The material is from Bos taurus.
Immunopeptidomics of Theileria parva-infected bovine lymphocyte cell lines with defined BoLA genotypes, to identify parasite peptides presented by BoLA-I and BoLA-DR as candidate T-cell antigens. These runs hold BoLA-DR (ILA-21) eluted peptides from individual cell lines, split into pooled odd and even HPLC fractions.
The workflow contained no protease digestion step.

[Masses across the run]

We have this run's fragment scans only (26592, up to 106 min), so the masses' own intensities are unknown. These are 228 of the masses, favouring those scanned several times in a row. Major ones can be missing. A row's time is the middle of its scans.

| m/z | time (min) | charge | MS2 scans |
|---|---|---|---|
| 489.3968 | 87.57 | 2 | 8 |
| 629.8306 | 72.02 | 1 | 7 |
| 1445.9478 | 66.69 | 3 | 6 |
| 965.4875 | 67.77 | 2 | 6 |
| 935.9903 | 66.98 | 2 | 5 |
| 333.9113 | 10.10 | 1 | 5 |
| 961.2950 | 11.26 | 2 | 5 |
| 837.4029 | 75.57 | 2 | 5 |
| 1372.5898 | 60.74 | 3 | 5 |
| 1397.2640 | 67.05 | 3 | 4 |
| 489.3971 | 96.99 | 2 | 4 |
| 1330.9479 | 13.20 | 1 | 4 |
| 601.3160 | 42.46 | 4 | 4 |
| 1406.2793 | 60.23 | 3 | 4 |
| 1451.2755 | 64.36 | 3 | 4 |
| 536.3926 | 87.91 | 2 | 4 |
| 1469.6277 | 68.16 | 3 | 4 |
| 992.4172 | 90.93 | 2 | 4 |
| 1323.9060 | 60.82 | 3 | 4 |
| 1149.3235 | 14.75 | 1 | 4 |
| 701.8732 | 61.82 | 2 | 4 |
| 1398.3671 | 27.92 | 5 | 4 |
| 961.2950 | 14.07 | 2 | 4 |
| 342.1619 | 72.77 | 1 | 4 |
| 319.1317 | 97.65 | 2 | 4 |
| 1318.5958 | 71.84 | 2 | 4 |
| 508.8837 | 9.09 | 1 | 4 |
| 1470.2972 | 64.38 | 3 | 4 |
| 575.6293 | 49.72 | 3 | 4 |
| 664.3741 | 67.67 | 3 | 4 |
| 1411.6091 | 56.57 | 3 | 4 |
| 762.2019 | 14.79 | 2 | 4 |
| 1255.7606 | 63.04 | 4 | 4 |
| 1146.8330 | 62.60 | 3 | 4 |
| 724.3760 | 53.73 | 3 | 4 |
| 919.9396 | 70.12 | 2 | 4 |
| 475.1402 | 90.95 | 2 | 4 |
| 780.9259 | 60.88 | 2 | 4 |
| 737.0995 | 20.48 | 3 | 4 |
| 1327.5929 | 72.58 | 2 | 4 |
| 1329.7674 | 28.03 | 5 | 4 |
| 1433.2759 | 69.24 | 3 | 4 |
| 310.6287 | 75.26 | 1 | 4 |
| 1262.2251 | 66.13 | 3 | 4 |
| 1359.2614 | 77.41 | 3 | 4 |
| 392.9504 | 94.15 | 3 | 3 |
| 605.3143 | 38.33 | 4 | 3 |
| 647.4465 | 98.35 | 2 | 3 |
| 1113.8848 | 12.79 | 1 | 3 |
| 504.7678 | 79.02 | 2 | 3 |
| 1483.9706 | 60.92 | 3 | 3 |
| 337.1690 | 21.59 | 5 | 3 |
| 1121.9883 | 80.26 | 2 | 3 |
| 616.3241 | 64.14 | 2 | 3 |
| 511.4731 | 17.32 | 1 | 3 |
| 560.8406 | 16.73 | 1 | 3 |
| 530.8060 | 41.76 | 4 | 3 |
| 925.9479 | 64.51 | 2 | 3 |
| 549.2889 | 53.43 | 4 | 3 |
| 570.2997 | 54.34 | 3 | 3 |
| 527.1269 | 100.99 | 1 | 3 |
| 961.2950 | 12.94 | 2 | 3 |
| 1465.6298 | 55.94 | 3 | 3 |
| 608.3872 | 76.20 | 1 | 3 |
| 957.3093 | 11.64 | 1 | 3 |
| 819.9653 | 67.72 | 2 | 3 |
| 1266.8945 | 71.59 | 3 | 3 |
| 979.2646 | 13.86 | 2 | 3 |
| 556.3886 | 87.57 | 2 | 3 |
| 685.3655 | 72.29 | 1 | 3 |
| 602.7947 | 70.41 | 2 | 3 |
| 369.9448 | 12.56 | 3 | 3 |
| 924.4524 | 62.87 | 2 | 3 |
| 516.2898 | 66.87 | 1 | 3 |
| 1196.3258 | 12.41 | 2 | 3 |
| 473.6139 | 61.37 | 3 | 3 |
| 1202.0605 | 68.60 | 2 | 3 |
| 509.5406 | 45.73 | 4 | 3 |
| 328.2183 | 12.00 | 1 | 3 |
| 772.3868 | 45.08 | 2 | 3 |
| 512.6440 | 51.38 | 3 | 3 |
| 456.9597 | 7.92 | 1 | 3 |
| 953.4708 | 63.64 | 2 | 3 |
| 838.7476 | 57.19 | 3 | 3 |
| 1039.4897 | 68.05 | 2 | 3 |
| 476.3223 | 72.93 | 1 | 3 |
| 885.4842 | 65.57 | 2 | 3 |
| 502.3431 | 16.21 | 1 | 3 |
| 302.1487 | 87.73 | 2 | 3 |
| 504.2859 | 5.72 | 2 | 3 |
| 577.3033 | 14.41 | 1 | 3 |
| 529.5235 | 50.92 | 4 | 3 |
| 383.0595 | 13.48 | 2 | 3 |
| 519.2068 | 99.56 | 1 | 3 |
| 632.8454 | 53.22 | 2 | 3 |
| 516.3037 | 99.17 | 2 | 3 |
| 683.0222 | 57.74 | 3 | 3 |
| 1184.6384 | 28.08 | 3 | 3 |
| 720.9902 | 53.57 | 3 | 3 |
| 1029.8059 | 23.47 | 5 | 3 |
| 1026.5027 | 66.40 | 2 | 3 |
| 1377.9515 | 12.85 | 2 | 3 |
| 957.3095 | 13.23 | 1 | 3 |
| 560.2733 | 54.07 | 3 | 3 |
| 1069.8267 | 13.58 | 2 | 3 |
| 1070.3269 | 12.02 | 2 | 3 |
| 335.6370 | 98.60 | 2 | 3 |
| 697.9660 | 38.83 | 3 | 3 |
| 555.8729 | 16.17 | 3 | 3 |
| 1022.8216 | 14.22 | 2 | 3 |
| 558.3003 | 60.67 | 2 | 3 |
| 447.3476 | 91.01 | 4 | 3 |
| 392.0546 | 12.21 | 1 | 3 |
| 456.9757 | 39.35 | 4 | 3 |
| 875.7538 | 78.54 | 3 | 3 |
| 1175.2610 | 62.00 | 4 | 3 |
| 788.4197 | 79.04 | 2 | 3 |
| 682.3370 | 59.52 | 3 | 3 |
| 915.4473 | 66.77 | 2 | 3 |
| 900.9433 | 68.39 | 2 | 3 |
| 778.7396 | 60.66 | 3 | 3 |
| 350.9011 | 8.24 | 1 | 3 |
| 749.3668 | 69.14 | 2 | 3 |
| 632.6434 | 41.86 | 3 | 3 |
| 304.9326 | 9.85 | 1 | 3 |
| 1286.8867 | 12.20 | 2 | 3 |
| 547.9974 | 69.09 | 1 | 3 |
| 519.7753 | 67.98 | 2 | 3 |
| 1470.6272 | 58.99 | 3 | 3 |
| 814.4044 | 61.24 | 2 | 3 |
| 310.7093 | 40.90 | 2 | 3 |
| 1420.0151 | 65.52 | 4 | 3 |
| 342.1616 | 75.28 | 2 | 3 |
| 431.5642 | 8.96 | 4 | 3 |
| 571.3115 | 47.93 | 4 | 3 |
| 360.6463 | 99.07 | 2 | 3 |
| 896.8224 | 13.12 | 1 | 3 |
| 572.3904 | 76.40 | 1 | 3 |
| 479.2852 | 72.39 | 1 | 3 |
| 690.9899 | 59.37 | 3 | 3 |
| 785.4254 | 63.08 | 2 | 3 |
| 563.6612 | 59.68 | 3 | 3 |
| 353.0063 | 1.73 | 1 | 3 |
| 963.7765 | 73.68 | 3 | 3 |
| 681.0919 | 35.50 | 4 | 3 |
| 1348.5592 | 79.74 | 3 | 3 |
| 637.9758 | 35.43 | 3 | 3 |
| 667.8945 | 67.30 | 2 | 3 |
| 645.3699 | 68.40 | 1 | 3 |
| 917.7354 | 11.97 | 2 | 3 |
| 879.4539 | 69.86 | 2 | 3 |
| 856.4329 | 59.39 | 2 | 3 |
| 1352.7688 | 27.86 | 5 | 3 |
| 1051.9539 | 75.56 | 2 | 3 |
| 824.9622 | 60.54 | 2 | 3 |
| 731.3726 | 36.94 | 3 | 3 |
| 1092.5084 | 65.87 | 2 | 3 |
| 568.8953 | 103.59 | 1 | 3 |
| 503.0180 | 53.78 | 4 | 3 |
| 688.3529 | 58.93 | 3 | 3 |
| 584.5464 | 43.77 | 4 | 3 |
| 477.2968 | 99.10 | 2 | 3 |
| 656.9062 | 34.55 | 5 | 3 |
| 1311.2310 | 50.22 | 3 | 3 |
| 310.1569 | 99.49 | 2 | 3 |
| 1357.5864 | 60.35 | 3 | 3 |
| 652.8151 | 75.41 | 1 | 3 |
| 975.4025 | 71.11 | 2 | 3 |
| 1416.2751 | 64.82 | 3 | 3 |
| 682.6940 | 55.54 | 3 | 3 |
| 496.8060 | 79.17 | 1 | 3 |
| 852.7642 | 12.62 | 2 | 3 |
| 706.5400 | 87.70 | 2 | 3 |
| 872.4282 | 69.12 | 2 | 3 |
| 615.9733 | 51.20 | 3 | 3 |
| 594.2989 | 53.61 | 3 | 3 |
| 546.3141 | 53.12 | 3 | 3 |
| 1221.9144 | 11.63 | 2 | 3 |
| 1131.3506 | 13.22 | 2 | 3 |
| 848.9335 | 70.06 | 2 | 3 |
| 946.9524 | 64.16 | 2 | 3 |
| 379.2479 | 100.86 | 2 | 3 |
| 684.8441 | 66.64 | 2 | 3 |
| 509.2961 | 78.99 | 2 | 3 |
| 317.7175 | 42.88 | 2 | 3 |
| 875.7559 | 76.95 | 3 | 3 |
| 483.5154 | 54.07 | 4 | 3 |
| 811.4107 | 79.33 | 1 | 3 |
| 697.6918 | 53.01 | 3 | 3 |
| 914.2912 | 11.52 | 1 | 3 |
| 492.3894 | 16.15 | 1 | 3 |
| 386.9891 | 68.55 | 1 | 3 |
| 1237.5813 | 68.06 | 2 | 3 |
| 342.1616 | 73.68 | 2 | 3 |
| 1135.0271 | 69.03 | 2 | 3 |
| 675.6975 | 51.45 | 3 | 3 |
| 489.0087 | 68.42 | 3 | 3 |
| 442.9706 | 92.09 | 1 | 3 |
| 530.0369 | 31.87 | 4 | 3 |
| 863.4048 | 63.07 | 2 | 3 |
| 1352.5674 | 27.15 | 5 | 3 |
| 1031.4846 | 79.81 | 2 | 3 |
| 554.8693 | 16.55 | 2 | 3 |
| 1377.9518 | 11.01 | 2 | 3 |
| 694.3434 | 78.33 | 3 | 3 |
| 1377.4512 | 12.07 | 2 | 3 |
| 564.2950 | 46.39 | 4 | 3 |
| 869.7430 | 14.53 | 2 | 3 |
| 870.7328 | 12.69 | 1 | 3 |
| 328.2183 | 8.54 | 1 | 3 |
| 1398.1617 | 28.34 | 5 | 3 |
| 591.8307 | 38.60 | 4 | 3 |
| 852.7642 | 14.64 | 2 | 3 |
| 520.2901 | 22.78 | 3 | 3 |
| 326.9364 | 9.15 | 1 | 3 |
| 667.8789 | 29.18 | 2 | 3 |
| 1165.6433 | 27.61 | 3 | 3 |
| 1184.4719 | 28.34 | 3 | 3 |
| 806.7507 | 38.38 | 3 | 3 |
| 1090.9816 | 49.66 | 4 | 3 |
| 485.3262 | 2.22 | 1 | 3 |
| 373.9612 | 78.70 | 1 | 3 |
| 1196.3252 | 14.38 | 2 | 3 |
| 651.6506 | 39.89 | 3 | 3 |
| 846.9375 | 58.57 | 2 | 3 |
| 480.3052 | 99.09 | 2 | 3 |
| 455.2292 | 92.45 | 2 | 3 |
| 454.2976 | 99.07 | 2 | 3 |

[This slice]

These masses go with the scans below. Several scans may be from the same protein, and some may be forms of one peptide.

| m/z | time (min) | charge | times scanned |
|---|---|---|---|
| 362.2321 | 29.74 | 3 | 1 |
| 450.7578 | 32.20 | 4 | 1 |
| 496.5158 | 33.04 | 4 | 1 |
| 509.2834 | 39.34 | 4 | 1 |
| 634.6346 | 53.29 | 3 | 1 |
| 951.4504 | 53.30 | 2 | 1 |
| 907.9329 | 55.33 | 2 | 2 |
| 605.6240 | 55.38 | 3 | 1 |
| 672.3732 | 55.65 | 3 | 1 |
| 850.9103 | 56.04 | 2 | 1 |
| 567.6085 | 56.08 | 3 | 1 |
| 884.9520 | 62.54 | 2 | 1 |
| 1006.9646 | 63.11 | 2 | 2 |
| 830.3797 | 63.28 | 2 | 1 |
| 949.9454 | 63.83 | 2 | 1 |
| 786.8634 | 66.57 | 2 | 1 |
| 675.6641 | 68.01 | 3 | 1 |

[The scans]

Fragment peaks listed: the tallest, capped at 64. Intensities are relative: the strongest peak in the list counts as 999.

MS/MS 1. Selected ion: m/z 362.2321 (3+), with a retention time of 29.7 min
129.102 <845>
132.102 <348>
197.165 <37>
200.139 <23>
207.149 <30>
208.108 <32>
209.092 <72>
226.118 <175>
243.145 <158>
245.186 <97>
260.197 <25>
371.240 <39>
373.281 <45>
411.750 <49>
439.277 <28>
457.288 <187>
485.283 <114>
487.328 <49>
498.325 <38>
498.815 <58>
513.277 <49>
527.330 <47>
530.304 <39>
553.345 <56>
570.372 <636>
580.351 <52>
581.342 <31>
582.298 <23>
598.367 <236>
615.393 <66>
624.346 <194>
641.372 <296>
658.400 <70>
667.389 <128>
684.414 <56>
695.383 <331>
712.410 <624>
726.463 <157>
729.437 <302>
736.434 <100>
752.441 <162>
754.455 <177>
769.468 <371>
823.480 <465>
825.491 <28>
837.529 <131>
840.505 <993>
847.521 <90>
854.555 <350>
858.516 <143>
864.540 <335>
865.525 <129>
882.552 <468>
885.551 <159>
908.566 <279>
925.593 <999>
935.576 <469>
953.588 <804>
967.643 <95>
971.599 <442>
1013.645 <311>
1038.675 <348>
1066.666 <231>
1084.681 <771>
Call: AKREINKLL
Probability correct: 0.99
Peak annotations:
- 132.102: y1
- 200.139: b2
- 243.145: b4++
- 245.186: y2
- 373.281: y3
- 411.750: b7-H2O++
- 457.288: a4
- 485.283: b4
- 487.328: y4
- 498.325: y8-H2O++
- 498.815: y8-NH3++
- 513.277: int REIN
- 527.330: int KREI
- 570.372: a5
- 580.351: b5-H2O
- 581.342: b5-NH3
- 598.367: b5
- 684.414: a6
- 695.383: b6-NH3
- 712.410: b6
- 823.480: b7-NH3
- 840.505: b7
- 885.551: y7
- 925.593: a8
- 935.576: b8-H2O
- 953.588: b8
- 1013.645: y8
- 1084.681: p

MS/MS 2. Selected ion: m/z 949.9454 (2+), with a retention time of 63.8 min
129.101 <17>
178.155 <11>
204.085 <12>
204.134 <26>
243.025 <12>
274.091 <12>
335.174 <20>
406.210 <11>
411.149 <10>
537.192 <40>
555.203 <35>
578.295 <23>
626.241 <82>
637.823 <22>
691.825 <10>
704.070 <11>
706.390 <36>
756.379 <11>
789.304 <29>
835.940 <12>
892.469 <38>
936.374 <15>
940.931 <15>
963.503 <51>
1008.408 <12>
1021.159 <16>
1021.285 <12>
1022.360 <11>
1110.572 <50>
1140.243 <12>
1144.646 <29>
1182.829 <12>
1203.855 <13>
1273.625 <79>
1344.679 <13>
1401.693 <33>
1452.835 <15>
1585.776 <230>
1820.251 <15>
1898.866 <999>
Call: (pyro)-QSDPSGAYFAWKATAMGK
Probability correct: 0.99
Peak annotations:
- 129.101: y1-H2O
- 204.134: y2
- 335.174: y3
- 406.210: y4
- 411.149: b4
- 537.192: b6-H2O
- 555.203: b6
- 578.295: y6
- 626.241: b7
- 706.390: y7
- 789.304: b8
- 892.469: y8
- 936.374: b9
- 940.931: p-H2O++
- 963.503: y9
- 1110.572: y10
- 1273.625: y11
- 1344.679: y12
- 1401.693: y13
- 1585.776: y15
- 1898.866: p

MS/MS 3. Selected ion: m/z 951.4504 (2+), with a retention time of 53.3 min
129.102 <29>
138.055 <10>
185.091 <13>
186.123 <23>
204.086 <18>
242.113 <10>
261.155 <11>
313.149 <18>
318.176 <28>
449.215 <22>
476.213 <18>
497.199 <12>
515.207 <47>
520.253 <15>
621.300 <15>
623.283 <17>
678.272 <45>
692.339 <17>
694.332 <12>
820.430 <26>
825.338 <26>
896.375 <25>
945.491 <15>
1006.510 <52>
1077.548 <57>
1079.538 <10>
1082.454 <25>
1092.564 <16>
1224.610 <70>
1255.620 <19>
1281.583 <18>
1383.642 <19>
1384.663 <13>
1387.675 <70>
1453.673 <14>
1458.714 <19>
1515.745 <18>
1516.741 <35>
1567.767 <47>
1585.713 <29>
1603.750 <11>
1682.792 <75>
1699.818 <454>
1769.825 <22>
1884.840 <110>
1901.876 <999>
Call: SDPSGAYFAWKATAMGKN
Probability correct: 0.99
Peak annotations:
- 185.091: int PS
- 186.123: int GK
- 242.113: int PSG
- 261.155: y2
- 313.149: int PSGA
- 318.176: y3
- 449.215: y4
- 476.213: int PSGAY
- 497.199: b6-H2O
- 515.207: b6
- 520.253: y5
- 621.300: y6
- 623.283: int PSGAYF
- 678.272: b7
- 692.339: y7
- 820.430: y8
- 825.338: b8
- 896.375: b9
- 1006.510: y9
- 1077.548: y10
- 1082.454: b10
- 1224.610: y11
- 1281.583: b12
- 1387.675: y12
- 1453.673: b14
- 1458.714: y13
- 1515.745: y14
- 1682.792: y16-NH3
- 1699.818: y16
- 1769.825: b17
- 1901.876: p

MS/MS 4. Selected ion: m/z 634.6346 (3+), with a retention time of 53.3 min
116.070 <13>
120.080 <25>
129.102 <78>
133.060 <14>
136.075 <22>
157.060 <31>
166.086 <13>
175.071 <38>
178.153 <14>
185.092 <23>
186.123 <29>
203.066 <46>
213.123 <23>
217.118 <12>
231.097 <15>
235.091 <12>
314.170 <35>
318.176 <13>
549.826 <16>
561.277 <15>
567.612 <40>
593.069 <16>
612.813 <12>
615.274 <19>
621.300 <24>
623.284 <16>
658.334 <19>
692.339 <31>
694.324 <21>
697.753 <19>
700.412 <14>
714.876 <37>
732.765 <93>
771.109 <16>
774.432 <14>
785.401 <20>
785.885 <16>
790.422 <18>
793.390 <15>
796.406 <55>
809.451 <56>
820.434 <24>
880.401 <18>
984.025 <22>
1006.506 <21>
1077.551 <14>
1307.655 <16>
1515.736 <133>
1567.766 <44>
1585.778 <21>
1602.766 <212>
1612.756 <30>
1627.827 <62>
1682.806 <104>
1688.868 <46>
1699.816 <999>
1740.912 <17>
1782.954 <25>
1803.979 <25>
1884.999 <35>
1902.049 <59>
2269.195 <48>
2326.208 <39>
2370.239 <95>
The same neutral mass as scan 3, at another charge and at about the same time. Recurring here: scan 3's y3, y6, y7, y8, y9, y10, y14 and y16.
Call: SDPSGAYFAWKATAMGKN
Probability correct: 0.99
Peak annotations:
- 120.080: Imm-F
- 133.060: y1
- 136.075: Imm-Y
- 175.071: a2
- 185.092: int PS
- 186.123: int GK
- 203.066: b2
- 318.176: y3
- 612.813: y11++
- 621.300: y6
- 623.284: int PSGAYF
- 692.339: y7
- 820.434: y8
- 1006.506: y9
- 1077.551: y10
- 1515.736: y14
- 1602.766: y15
- 1682.806: y16-NH3
- 1699.816: y16

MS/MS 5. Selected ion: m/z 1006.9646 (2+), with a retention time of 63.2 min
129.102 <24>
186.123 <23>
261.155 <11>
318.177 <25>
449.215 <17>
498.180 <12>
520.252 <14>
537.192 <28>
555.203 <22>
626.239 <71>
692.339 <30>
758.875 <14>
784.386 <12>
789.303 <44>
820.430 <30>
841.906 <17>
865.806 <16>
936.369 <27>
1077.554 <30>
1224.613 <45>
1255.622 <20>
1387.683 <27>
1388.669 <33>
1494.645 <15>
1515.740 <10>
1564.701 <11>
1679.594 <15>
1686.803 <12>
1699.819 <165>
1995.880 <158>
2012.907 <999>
Relative to scan 2, this peptide measures about 114.04 Da heavier. The peaks in common include that scan's b6, b7, b8 and b9. Moved by the same mass: scan 2's y2 to 318.177 (y3 here), y3 to 449.215 (y4 here), y4 to 520.252 (y5 here), y6 to 692.339 (y7 here), y7 to 820.430 (y8 here).
Call: (pyro)-QSDPSGAYFAWKATAMGKN
Probability correct: 0.99
Peak annotations:
- 261.155: y2
- 318.177: y3
- 449.215: y4
- 498.180: b5
- 520.252: y5
- 537.192: b6-H2O
- 555.203: b6
- 626.239: b7
- 692.339: y7
- 789.303: b8
- 820.430: y8
- 841.906: y16-NH3++
- 936.369: b9
- 1077.554: y10
- 1224.613: y11
- 1387.683: y12
- 1515.740: y14
- 1564.701: b15
- 1699.819: y16
- 2012.907: p

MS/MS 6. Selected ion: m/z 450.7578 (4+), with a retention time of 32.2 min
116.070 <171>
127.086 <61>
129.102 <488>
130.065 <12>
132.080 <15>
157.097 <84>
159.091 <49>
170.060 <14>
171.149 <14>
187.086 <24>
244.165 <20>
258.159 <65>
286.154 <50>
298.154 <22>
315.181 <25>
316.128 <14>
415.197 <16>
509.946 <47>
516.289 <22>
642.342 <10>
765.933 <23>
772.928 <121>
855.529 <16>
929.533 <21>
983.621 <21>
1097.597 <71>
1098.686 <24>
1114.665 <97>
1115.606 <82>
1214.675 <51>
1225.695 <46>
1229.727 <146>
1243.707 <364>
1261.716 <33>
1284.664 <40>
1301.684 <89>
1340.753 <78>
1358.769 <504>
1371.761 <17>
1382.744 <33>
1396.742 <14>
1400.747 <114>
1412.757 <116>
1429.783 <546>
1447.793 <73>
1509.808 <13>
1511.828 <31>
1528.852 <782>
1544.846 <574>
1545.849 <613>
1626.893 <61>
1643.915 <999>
Call: GVVWEMKRKQKWKP
Probability correct: 0.95
Peak annotations:
- 116.070: y1
- 129.102: a2
- 157.097: b2
- 159.091: Imm-W
- 244.165: y2
- 258.159: int VW-CO
- 286.154: int VW
- 315.181: int KW
- 316.128: int WE
- 415.197: int VWE
- 772.928: y11++
- 1097.597: b9-NH3
- 1098.686: y8
- 1229.727: y9
- 1340.753: y10-H2O
- 1358.769: y10
- 1544.846: y11
- 1545.849: y11 13C
- 1626.893: y12-NH3
- 1643.915: y12

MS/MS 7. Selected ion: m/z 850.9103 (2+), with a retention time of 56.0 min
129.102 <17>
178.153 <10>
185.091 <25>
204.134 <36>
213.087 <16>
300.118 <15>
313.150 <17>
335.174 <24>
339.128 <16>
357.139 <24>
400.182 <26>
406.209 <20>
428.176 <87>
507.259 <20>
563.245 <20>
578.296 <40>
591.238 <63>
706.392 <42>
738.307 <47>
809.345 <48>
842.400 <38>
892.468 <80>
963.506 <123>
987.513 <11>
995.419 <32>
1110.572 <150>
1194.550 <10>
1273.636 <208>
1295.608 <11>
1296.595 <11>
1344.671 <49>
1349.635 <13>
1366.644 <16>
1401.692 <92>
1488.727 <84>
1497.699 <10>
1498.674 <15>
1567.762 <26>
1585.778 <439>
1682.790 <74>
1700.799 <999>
Against scan 2, the neutral mass is about 198.07 Da lighter. The peaks in common include scan 2's y7, y8, y9, y10, y11, y12, y13 and y15. Moved by the same mass: that scan's b6 to 357.139 (b4 here), b7 to 428.176 (b5 here), b8 to 591.238 (b6 here), b9 to 738.307 (b7 here).
Call: DPSGAYFAWKATAMGK
Probability correct: 0.99
Peak annotations:
- 129.102: y1-H2O
- 185.091: a2
- 204.134: y2
- 213.087: b2
- 300.118: b3
- 313.150: int PSGA
- 335.174: y3
- 339.128: b4-H2O
- 357.139: b4
- 400.182: a5
- 406.209: y4
- 428.176: b5
- 507.259: y5
- 563.245: a6
- 578.296: y6
- 591.238: b6
- 706.392: y7
- 738.307: b7
- 809.345: b8
- 842.400: p-NH3++
- 892.468: y8
- 963.506: y9
- 995.419: b9
- 1110.572: y10
- 1194.550: b11
- 1273.636: y11
- 1295.608: b12
- 1344.671: y12
- 1366.644: b13
- 1401.692: y13
- 1488.727: y14
- 1567.762: y15-H2O
- 1585.778: y15
- 1700.799: p

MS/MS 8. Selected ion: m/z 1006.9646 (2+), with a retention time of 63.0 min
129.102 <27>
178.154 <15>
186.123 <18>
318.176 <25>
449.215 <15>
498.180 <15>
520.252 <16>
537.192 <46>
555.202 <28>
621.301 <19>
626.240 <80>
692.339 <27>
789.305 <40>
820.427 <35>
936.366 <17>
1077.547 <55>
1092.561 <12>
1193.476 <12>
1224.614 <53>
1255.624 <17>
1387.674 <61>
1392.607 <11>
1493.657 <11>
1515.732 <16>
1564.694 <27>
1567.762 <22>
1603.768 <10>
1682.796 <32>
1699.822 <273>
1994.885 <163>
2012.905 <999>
The same precursor as scan 5 and at about the same time. Recurring here: scan 5's y5, y7, y8, y10, y11, y12, y14 and y16.
Call: (pyro)-QSDPSGAYFAWKATAMGKN
Probability correct: 0.99
Peak annotations:
- 186.123: int GK
- 318.176: y3
- 449.215: y4
- 498.180: b5
- 520.252: y5
- 537.192: b6-H2O
- 555.202: b6
- 621.301: y6
- 626.240: b7
- 692.339: y7
- 789.305: b8
- 820.427: y8
- 936.366: b9
- 1077.547: y10
- 1193.476: b11
- 1224.614: y11
- 1387.674: y12
- 1392.607: b13
- 1493.657: b14
- 1515.732: y14
- 1564.694: b15
- 1682.796: y16-NH3
- 1699.822: y16
- 2012.905: p

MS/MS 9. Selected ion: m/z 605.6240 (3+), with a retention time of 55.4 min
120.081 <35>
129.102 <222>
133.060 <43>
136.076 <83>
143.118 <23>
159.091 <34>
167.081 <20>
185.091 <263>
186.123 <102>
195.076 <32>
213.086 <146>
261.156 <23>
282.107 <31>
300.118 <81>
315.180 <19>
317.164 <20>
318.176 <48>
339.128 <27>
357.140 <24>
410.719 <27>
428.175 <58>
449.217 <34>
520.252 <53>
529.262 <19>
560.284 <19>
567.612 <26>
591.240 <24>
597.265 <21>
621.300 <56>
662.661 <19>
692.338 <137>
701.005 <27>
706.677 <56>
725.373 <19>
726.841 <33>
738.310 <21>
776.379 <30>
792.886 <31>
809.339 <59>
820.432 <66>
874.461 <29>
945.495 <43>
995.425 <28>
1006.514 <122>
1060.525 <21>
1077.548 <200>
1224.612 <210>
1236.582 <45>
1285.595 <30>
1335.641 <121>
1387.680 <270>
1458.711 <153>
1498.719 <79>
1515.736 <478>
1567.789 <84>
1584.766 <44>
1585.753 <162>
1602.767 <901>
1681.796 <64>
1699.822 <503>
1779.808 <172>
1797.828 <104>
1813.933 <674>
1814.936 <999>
Against scan 4, the neutral mass is about 87.03 Da lighter. Shared peaks include scan 4's y6, y7, y8, y9, y10, y14, y15 and y16.
Call: DPSGAYFAWKATAMGKN
Probability correct: 0.99
Peak annotations:
- 120.081: Imm-F
- 133.060: y1
- 136.076: Imm-Y
- 159.091: Imm-W
- 185.091: a2
- 186.123: int GK
- 195.076: b2-H2O
- 213.086: b2
- 261.156: y2
- 282.107: b3-H2O
- 300.118: b3
- 315.180: int WK
- 317.164: int MGK
- 318.176: y3
- 339.128: b4-H2O
- 357.140: b4
- 410.719: y8++
- 428.175: b5
- 449.217: y4
- 520.252: y5
- 591.240: b6
- 621.300: y6
- 692.338: y7
- 738.310: b7
- 792.886: y15-H2O++
- 809.339: b8
- 820.432: y8
- 995.425: b9
- 1006.514: y9
- 1060.525: y10-NH3
- 1077.548: y10
- 1224.612: y11
- 1387.680: y12
- 1458.711: y13
- 1498.719: y14-NH3
- 1515.736: y14
- 1584.766: y15-H2O
- 1585.753: y15-NH3
- 1602.767: y15
- 1681.796: y16-H2O
- 1699.822: y16

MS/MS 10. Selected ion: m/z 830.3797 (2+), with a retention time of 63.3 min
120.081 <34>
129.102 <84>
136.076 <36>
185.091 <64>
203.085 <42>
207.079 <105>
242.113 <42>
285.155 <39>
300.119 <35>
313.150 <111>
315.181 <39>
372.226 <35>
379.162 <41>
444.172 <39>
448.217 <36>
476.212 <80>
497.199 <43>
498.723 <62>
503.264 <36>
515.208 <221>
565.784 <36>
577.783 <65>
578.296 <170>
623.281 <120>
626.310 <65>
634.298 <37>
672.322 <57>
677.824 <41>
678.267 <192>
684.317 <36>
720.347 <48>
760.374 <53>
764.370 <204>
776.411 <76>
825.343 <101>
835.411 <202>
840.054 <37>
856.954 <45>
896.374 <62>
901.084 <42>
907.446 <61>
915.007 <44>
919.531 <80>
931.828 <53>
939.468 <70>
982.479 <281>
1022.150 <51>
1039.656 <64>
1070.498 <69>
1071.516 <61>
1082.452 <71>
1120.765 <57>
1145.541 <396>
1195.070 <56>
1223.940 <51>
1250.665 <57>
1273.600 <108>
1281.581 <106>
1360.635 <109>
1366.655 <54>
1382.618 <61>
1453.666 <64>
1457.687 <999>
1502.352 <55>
Relative to scan 4, the neutral mass is about 242.14 Da lighter. Moved by the same mass: that scan's y6 to 379.162 (y4 here), y8 to 578.296 (y6 here), y9 to 764.370 (y7 here), y10 to 835.411 (y8 here), y14 to 1273.600 (y12 here).
Call: SDPSGAYFAWKATAMG
Probability correct: 0.99
Peak annotations:
- 120.081: Imm-F
- 136.076: Imm-Y
- 185.091: int PS
- 203.085: int AM
- 207.079: y2
- 242.113: int PSG
- 300.119: b3
- 313.150: int PSGA
- 315.181: int WK
- 372.226: int KATA
- 379.162: y4
- 444.172: b5
- 476.212: int PSGAY
- 497.199: b6-H2O
- 515.208: b6
- 578.296: y6
- 623.281: int PSGAYF
- 678.267: b7
- 720.347: y14-H2O++
- 764.370: y7
- 825.343: b8
- 835.411: y8
- 896.374: b9
- 982.479: y9
- 1082.452: b10
- 1145.541: y10
- 1273.600: y12
- 1281.581: b12
- 1360.635: y13
- 1382.618: b13
- 1453.666: b14
- 1457.687: y14

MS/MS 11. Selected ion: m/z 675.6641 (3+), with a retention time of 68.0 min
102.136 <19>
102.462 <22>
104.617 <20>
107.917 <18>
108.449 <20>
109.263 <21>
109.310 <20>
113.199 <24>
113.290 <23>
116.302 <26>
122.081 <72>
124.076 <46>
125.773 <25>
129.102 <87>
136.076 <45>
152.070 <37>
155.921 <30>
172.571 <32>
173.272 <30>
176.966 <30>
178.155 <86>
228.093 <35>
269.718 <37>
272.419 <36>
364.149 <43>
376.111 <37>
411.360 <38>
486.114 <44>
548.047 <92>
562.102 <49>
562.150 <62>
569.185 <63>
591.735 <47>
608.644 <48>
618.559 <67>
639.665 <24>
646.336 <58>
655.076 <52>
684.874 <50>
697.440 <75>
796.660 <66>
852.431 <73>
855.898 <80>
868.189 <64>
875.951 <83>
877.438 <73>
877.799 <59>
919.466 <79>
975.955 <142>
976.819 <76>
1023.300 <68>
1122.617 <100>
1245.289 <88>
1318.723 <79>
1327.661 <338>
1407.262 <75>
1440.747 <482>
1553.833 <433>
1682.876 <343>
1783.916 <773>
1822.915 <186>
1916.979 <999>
Call: unassigned

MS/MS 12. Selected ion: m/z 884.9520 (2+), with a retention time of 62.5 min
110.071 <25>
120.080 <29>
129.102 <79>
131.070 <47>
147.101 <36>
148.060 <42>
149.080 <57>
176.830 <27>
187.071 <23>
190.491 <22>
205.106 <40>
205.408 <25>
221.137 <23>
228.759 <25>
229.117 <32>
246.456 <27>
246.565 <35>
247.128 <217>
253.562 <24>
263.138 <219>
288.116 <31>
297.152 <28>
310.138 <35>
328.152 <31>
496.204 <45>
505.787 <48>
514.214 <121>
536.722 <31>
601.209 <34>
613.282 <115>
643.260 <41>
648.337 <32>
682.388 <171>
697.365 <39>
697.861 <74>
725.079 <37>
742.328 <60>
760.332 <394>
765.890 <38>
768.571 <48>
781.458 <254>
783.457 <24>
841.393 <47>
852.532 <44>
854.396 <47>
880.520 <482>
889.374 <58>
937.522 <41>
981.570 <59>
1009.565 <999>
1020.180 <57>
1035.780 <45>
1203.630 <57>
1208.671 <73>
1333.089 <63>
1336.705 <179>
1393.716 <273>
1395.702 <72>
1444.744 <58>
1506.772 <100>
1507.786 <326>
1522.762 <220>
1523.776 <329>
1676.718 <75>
Call: DRLPSIVVEPTEGEVE
Probability correct: 0.99
Peak annotations:
- 148.060: y1
- 187.071: int EG
- 229.117: y2-H2O
- 247.128: y2
- 288.116: int TEG
- 310.138: int EPT-H2O
- 328.152: int EPT
- 514.214: int PTEGE
- 613.282: int PTEGEV
- 682.388: b6
- 697.365: b13++
- 742.328: y7-H2O
- 760.332: y7
- 781.458: b7
- 852.532: a8
- 880.520: b8
- 889.374: y8
- 981.570: a9
- 1009.565: b9
- 1336.705: b12
- 1393.716: b13
- 1522.762: b14
- 1523.776: b14 13C

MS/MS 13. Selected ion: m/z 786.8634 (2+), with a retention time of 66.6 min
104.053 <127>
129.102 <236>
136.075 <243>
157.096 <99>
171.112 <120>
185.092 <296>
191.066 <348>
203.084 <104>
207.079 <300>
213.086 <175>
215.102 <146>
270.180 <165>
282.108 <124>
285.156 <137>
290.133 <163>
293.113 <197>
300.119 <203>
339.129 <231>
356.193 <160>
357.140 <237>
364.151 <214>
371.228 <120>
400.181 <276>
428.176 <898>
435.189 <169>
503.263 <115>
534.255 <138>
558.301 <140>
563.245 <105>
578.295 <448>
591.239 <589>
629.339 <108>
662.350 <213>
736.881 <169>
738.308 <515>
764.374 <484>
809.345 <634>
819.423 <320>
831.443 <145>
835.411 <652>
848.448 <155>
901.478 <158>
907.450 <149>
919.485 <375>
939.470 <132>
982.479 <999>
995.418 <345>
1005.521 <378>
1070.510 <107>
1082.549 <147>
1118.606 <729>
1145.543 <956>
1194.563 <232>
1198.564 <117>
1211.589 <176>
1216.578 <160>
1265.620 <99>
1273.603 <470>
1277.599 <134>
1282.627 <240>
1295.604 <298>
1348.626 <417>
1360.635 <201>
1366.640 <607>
Relative to scan 10, this peptide measures about 87.03 Da lighter. Shared peaks include scan 10's y2, y6, y7, y8, y9, y10, y12 and y13. Moved by the same mass: scan 10's b3 to 213.086 (b2 here), b5 to 357.140 (b4 here), b6 to 428.176 (b5 here), b7 to 591.239 (b6 here), b8 to 738.308 (b7 here).
Call: DPSGAYFAWKATAMG
Probability correct: 0.99
Peak annotations:
- 104.053: Imm-M
- 136.075: Imm-Y
- 185.092: a2
- 203.084: int AM
- 207.079: y2
- 213.086: b2
- 282.108: b3-H2O
- 300.119: b3
- 339.129: b4-H2O
- 357.140: b4
- 400.181: a5
- 428.176: b5
- 563.245: a6
- 578.295: y6
- 591.239: b6
- 738.308: b7
- 764.374: y7
- 809.345: b8
- 835.411: y8
- 982.479: y9
- 995.418: b9
- 1145.543: y10
- 1194.563: b11
- 1198.564: y11-H2O
- 1216.578: y11
- 1273.603: y12
- 1277.599: b12-H2O
- 1295.604: b12
- 1348.626: b13-H2O
- 1360.635: y13
- 1366.640: b13
Likely also present: GVITQYSVAYEAVDG (2+), giving b2 157.096, y2 191.066, b3 270.180, y3 290.133, b4 371.228, b6 662.350, b8 848.448, b9 919.485, b10 1082.549, b11 1211.589, b12 1282.627

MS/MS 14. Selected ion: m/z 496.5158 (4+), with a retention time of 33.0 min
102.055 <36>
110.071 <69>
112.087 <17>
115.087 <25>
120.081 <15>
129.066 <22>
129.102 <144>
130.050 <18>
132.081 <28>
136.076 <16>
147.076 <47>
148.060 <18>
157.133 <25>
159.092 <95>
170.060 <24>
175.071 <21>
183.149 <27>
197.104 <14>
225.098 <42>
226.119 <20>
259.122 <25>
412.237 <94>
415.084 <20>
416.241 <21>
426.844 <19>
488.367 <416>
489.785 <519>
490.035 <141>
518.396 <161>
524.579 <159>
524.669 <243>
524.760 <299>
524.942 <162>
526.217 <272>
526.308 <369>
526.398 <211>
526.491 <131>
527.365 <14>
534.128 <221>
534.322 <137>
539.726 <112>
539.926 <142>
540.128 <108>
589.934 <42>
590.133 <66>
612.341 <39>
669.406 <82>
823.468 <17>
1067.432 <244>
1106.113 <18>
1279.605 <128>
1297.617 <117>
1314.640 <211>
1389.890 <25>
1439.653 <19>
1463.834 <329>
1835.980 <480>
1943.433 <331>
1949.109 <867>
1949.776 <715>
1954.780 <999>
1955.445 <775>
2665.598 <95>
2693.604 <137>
Call: AIRITNPNARLRSEENE
Probability correct: 0.60
Runners-up: none of these (confidence 0.40)
Peak annotations:
- 102.055: Imm-E
- 112.087: Imm-R-NH3
- 130.050: y1-H2O
- 148.060: y1
- 157.133: a2
- 669.406: b6
- 1297.617: y11-NH3
- 1314.640: y11
- 1835.980: b16

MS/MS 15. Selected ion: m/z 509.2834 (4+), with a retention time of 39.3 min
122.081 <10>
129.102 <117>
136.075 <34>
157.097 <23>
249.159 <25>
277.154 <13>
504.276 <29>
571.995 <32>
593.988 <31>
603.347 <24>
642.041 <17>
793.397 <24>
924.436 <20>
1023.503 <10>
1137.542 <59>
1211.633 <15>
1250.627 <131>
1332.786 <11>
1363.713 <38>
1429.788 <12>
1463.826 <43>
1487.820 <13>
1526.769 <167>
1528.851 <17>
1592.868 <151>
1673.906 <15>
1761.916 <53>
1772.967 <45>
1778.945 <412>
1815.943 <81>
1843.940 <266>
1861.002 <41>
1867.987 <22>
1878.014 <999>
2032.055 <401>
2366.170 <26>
Against scan 6, the neutral mass is about 234.10 Da heavier. Shared peaks include scan 6's b2. Shifted by that mass: that scan's y8 to 1332.786 (y10 here), y9 to 1463.826 (y11 here), y10 to 1592.868 (y12 here), y11 to 1778.945 (y13 here), y12 to 1878.014 (y14 here).
Call: GVVWEMKRKQKWKPFS
Probability correct: 0.90
Peak annotations:
- 129.102: a2
- 157.097: b2
- 1332.786: y10
- 1463.826: y11
- 1592.868: y12
- 1761.916: y13-NH3
- 1778.945: y13
- 1861.002: y14-NH3
- 1878.014: y14

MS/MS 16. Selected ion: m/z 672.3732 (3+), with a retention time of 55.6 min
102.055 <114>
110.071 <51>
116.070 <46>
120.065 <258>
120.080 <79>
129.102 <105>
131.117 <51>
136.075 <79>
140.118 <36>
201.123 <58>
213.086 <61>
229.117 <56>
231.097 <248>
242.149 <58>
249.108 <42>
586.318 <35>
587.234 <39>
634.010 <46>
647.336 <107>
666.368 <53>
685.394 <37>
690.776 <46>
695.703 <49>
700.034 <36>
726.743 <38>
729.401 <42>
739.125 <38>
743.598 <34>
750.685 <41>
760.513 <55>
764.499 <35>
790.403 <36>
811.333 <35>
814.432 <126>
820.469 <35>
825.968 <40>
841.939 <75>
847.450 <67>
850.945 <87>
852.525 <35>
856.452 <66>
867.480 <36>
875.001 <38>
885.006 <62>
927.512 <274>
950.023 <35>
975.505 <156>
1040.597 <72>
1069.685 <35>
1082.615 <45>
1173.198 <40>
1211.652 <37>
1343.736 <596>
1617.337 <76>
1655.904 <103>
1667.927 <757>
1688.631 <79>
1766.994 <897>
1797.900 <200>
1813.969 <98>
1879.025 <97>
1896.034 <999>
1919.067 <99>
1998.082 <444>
Call: LQSKEVELLQLRTEVET
Probability correct: 0.99
Peak annotations:
- 102.055: y1-H2O
- 120.065: y1
- 201.123: int EV-CO
- 229.117: int EV
- 231.097: y2-H2O
- 242.149: b2
- 249.108: y2
- 586.318: b5
- 666.368: p-H2O+++
- 814.432: b7
- 847.450: y7
- 875.001: b15-H2O++
- 927.512: b8
- 975.505: y8
- 1040.597: b9
- 1667.927: b14
- 1766.994: b15
- 1879.025: b16-NH3
- 1896.034: b16

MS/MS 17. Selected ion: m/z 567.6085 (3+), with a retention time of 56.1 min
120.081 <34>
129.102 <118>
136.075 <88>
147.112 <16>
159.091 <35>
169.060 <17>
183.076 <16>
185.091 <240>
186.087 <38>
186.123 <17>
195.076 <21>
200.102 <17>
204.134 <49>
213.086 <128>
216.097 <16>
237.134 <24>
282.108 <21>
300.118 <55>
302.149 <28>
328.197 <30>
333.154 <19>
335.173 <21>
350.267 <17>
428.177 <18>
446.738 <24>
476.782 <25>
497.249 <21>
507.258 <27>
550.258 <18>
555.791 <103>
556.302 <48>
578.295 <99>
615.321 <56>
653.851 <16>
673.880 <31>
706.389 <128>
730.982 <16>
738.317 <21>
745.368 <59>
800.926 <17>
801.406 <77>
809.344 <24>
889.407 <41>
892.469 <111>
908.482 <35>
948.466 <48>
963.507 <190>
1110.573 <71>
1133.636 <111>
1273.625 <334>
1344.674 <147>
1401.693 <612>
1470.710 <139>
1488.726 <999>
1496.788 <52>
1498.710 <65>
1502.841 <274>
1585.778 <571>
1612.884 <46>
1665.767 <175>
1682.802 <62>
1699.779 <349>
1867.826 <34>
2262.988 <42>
The same neutral mass as scan 7, in a different charge state and at about the same time. Shared peaks include that scan's y8, y9, y10, y11, y12, y13, y14 and y15.
Call: DPSGAYFAWKATAMGK
Probability correct: 0.99
Peak annotations:
- 120.081: Imm-F
- 129.102: y1-H2O
- 136.075: Imm-Y
- 147.112: y1
- 159.091: Imm-W
- 185.091: a2
- 186.123: y2-H2O
- 195.076: b2-H2O
- 204.134: y2
- 213.086: b2
- 216.097: int SGA
- 282.108: b3-H2O
- 300.118: b3
- 335.173: y3
- 428.177: b5
- 446.738: y8++
- 507.258: y5
- 555.791: y10++
- 578.295: y6
- 706.389: y7
- 809.344: b8
- 892.469: y8
- 963.507: y9
- 1110.573: y10
- 1273.625: y11
- 1344.674: y12
- 1401.693: y13
- 1470.710: y14-H2O
- 1488.726: y14
- 1585.778: y15

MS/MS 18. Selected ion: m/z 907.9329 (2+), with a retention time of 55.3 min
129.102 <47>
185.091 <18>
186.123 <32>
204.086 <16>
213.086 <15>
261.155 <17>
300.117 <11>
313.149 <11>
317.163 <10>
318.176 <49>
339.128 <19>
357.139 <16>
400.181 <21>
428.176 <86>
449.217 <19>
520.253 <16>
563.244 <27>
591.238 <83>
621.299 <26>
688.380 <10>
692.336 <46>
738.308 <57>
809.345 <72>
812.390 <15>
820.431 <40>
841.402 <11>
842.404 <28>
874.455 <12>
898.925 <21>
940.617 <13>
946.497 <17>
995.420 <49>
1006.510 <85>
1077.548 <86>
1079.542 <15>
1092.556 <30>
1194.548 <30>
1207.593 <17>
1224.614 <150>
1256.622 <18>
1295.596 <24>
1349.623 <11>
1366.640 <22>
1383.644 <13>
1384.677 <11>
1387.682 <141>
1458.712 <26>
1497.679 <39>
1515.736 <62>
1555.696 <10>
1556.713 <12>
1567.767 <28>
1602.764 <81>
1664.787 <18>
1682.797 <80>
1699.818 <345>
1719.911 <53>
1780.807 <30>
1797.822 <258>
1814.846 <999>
Same neutral mass as scan 9, in a different charge state and at about the same time. The peaks in common include that scan's y9, y10, y11, y12, y13, y14, y15 and y16.
Call: DPSGAYFAWKATAMGKN
Probability correct: 0.99
Peak annotations:
- 185.091: a2
- 186.123: int GK
- 213.086: b2
- 261.155: y2
- 300.117: b3
- 313.149: int PSGA
- 317.163: int MGK
- 318.176: y3
- 339.128: b4-H2O
- 357.139: b4
- 400.181: a5
- 428.176: b5
- 449.217: y4
- 520.253: y5
- 563.244: a6
- 591.238: b6
- 621.299: y6
- 692.336: y7
- 738.308: b7
- 809.345: b8
- 820.431: y8
- 841.402: y16-H2O++
- 898.925: p-H2O++
- 995.420: b9
- 1006.510: y9
- 1077.548: y10
- 1194.548: b11
- 1207.593: y11-NH3
- 1224.614: y11
- 1295.596: b12
- 1366.640: b13
- 1387.682: y12
- 1458.712: y13
- 1497.679: b14
- 1515.736: y14
- 1602.764: y15
- 1664.787: b16-H2O
- 1682.797: b16
- 1699.818: y16
- 1814.846: p

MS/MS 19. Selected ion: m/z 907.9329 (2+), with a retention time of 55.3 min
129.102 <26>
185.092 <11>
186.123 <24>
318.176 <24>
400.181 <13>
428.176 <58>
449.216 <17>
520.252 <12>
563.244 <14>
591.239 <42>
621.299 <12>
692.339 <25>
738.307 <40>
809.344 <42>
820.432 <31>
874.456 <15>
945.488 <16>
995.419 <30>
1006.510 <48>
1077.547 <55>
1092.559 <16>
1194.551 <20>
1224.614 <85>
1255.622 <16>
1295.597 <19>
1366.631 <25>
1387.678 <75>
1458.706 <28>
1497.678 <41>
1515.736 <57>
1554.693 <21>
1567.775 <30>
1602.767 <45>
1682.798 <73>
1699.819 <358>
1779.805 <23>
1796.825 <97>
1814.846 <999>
The same precursor as scan 18 and at about the same time. The peaks in common include that scan's y9, y10, y11, y12, y13, y14, y15 and y16.
Call: DPSGAYFAWKATAMGKN
Probability correct: 0.99
Peak annotations:
- 185.092: a2
- 186.123: int GK
- 318.176: y3
- 400.181: a5
- 428.176: b5
- 449.216: y4
- 520.252: y5
- 563.244: a6
- 591.239: b6
- 621.299: y6
- 692.339: y7
- 738.307: b7
- 809.344: b8
- 820.432: y8
- 995.419: b9
- 1006.510: y9
- 1077.547: y10
- 1194.551: b11
- 1224.614: y11
- 1295.597: b12
- 1366.631: b13
- 1387.678: y12
- 1458.706: y13
- 1497.678: b14
- 1515.736: y14
- 1554.693: b15
- 1602.767: y15
- 1682.798: b16
- 1699.819: y16
- 1814.846: p

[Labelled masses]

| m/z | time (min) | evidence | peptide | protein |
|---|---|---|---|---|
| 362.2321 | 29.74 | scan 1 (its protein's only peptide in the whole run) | AKREINKLL | ARL6IP1 (rests on one peptide) |
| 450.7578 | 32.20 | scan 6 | GVVWEMKRKQKWKP | VPS13C |
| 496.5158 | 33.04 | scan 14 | AIRITNPNARLRSEENE (uncertain) | RPL32, if the peptide is right |
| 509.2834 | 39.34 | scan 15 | GVVWEMKRKQKWKPFS | VPS13C |
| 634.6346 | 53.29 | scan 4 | SDPSGAYFAWKATAMGKN | PSMA2 |
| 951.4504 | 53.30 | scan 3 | SDPSGAYFAWKATAMGKN | PSMA2 |
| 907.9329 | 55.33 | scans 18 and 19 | DPSGAYFAWKATAMGKN | PSMA2 |
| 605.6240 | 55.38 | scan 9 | DPSGAYFAWKATAMGKN | PSMA2 |
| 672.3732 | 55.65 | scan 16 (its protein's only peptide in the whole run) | LQSKEVELLQLRTEVET | AZI2 (rests on one peptide) |
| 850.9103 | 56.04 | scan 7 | DPSGAYFAWKATAMGK | PSMA2 |
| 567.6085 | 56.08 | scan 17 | DPSGAYFAWKATAMGK | PSMA2 |
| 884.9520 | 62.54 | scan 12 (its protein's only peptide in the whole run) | DRLPSIVVEPTEGEVE | LBH (rests on one peptide) |
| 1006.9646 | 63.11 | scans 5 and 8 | (pyro)-QSDPSGAYFAWKATAMGKN | PSMA2 |
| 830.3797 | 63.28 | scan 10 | SDPSGAYFAWKATAMG | PSMA2 |
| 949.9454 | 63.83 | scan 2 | (pyro)-QSDPSGAYFAWKATAMGK | PSMA2 |
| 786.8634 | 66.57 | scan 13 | DPSGAYFAWKATAMG | PSMA2 |
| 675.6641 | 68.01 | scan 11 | unknown | - |

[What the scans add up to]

- Scans 2, 3, 4, 5, 7, 8, 9, 10, 13, 17, 18 and 19: 7 peptides of Proteasome subunit alpha type-2 (PSMA2, Q3T0Y5). These scans cover residues 148-166 of its 234 residues.
- Scans 6 and 15: 2 peptides of Vacuolar protein sorting 13 homolog C (VPS13C, E1BPX1). These scans cover residues 3116-3131 of its 3753 residues.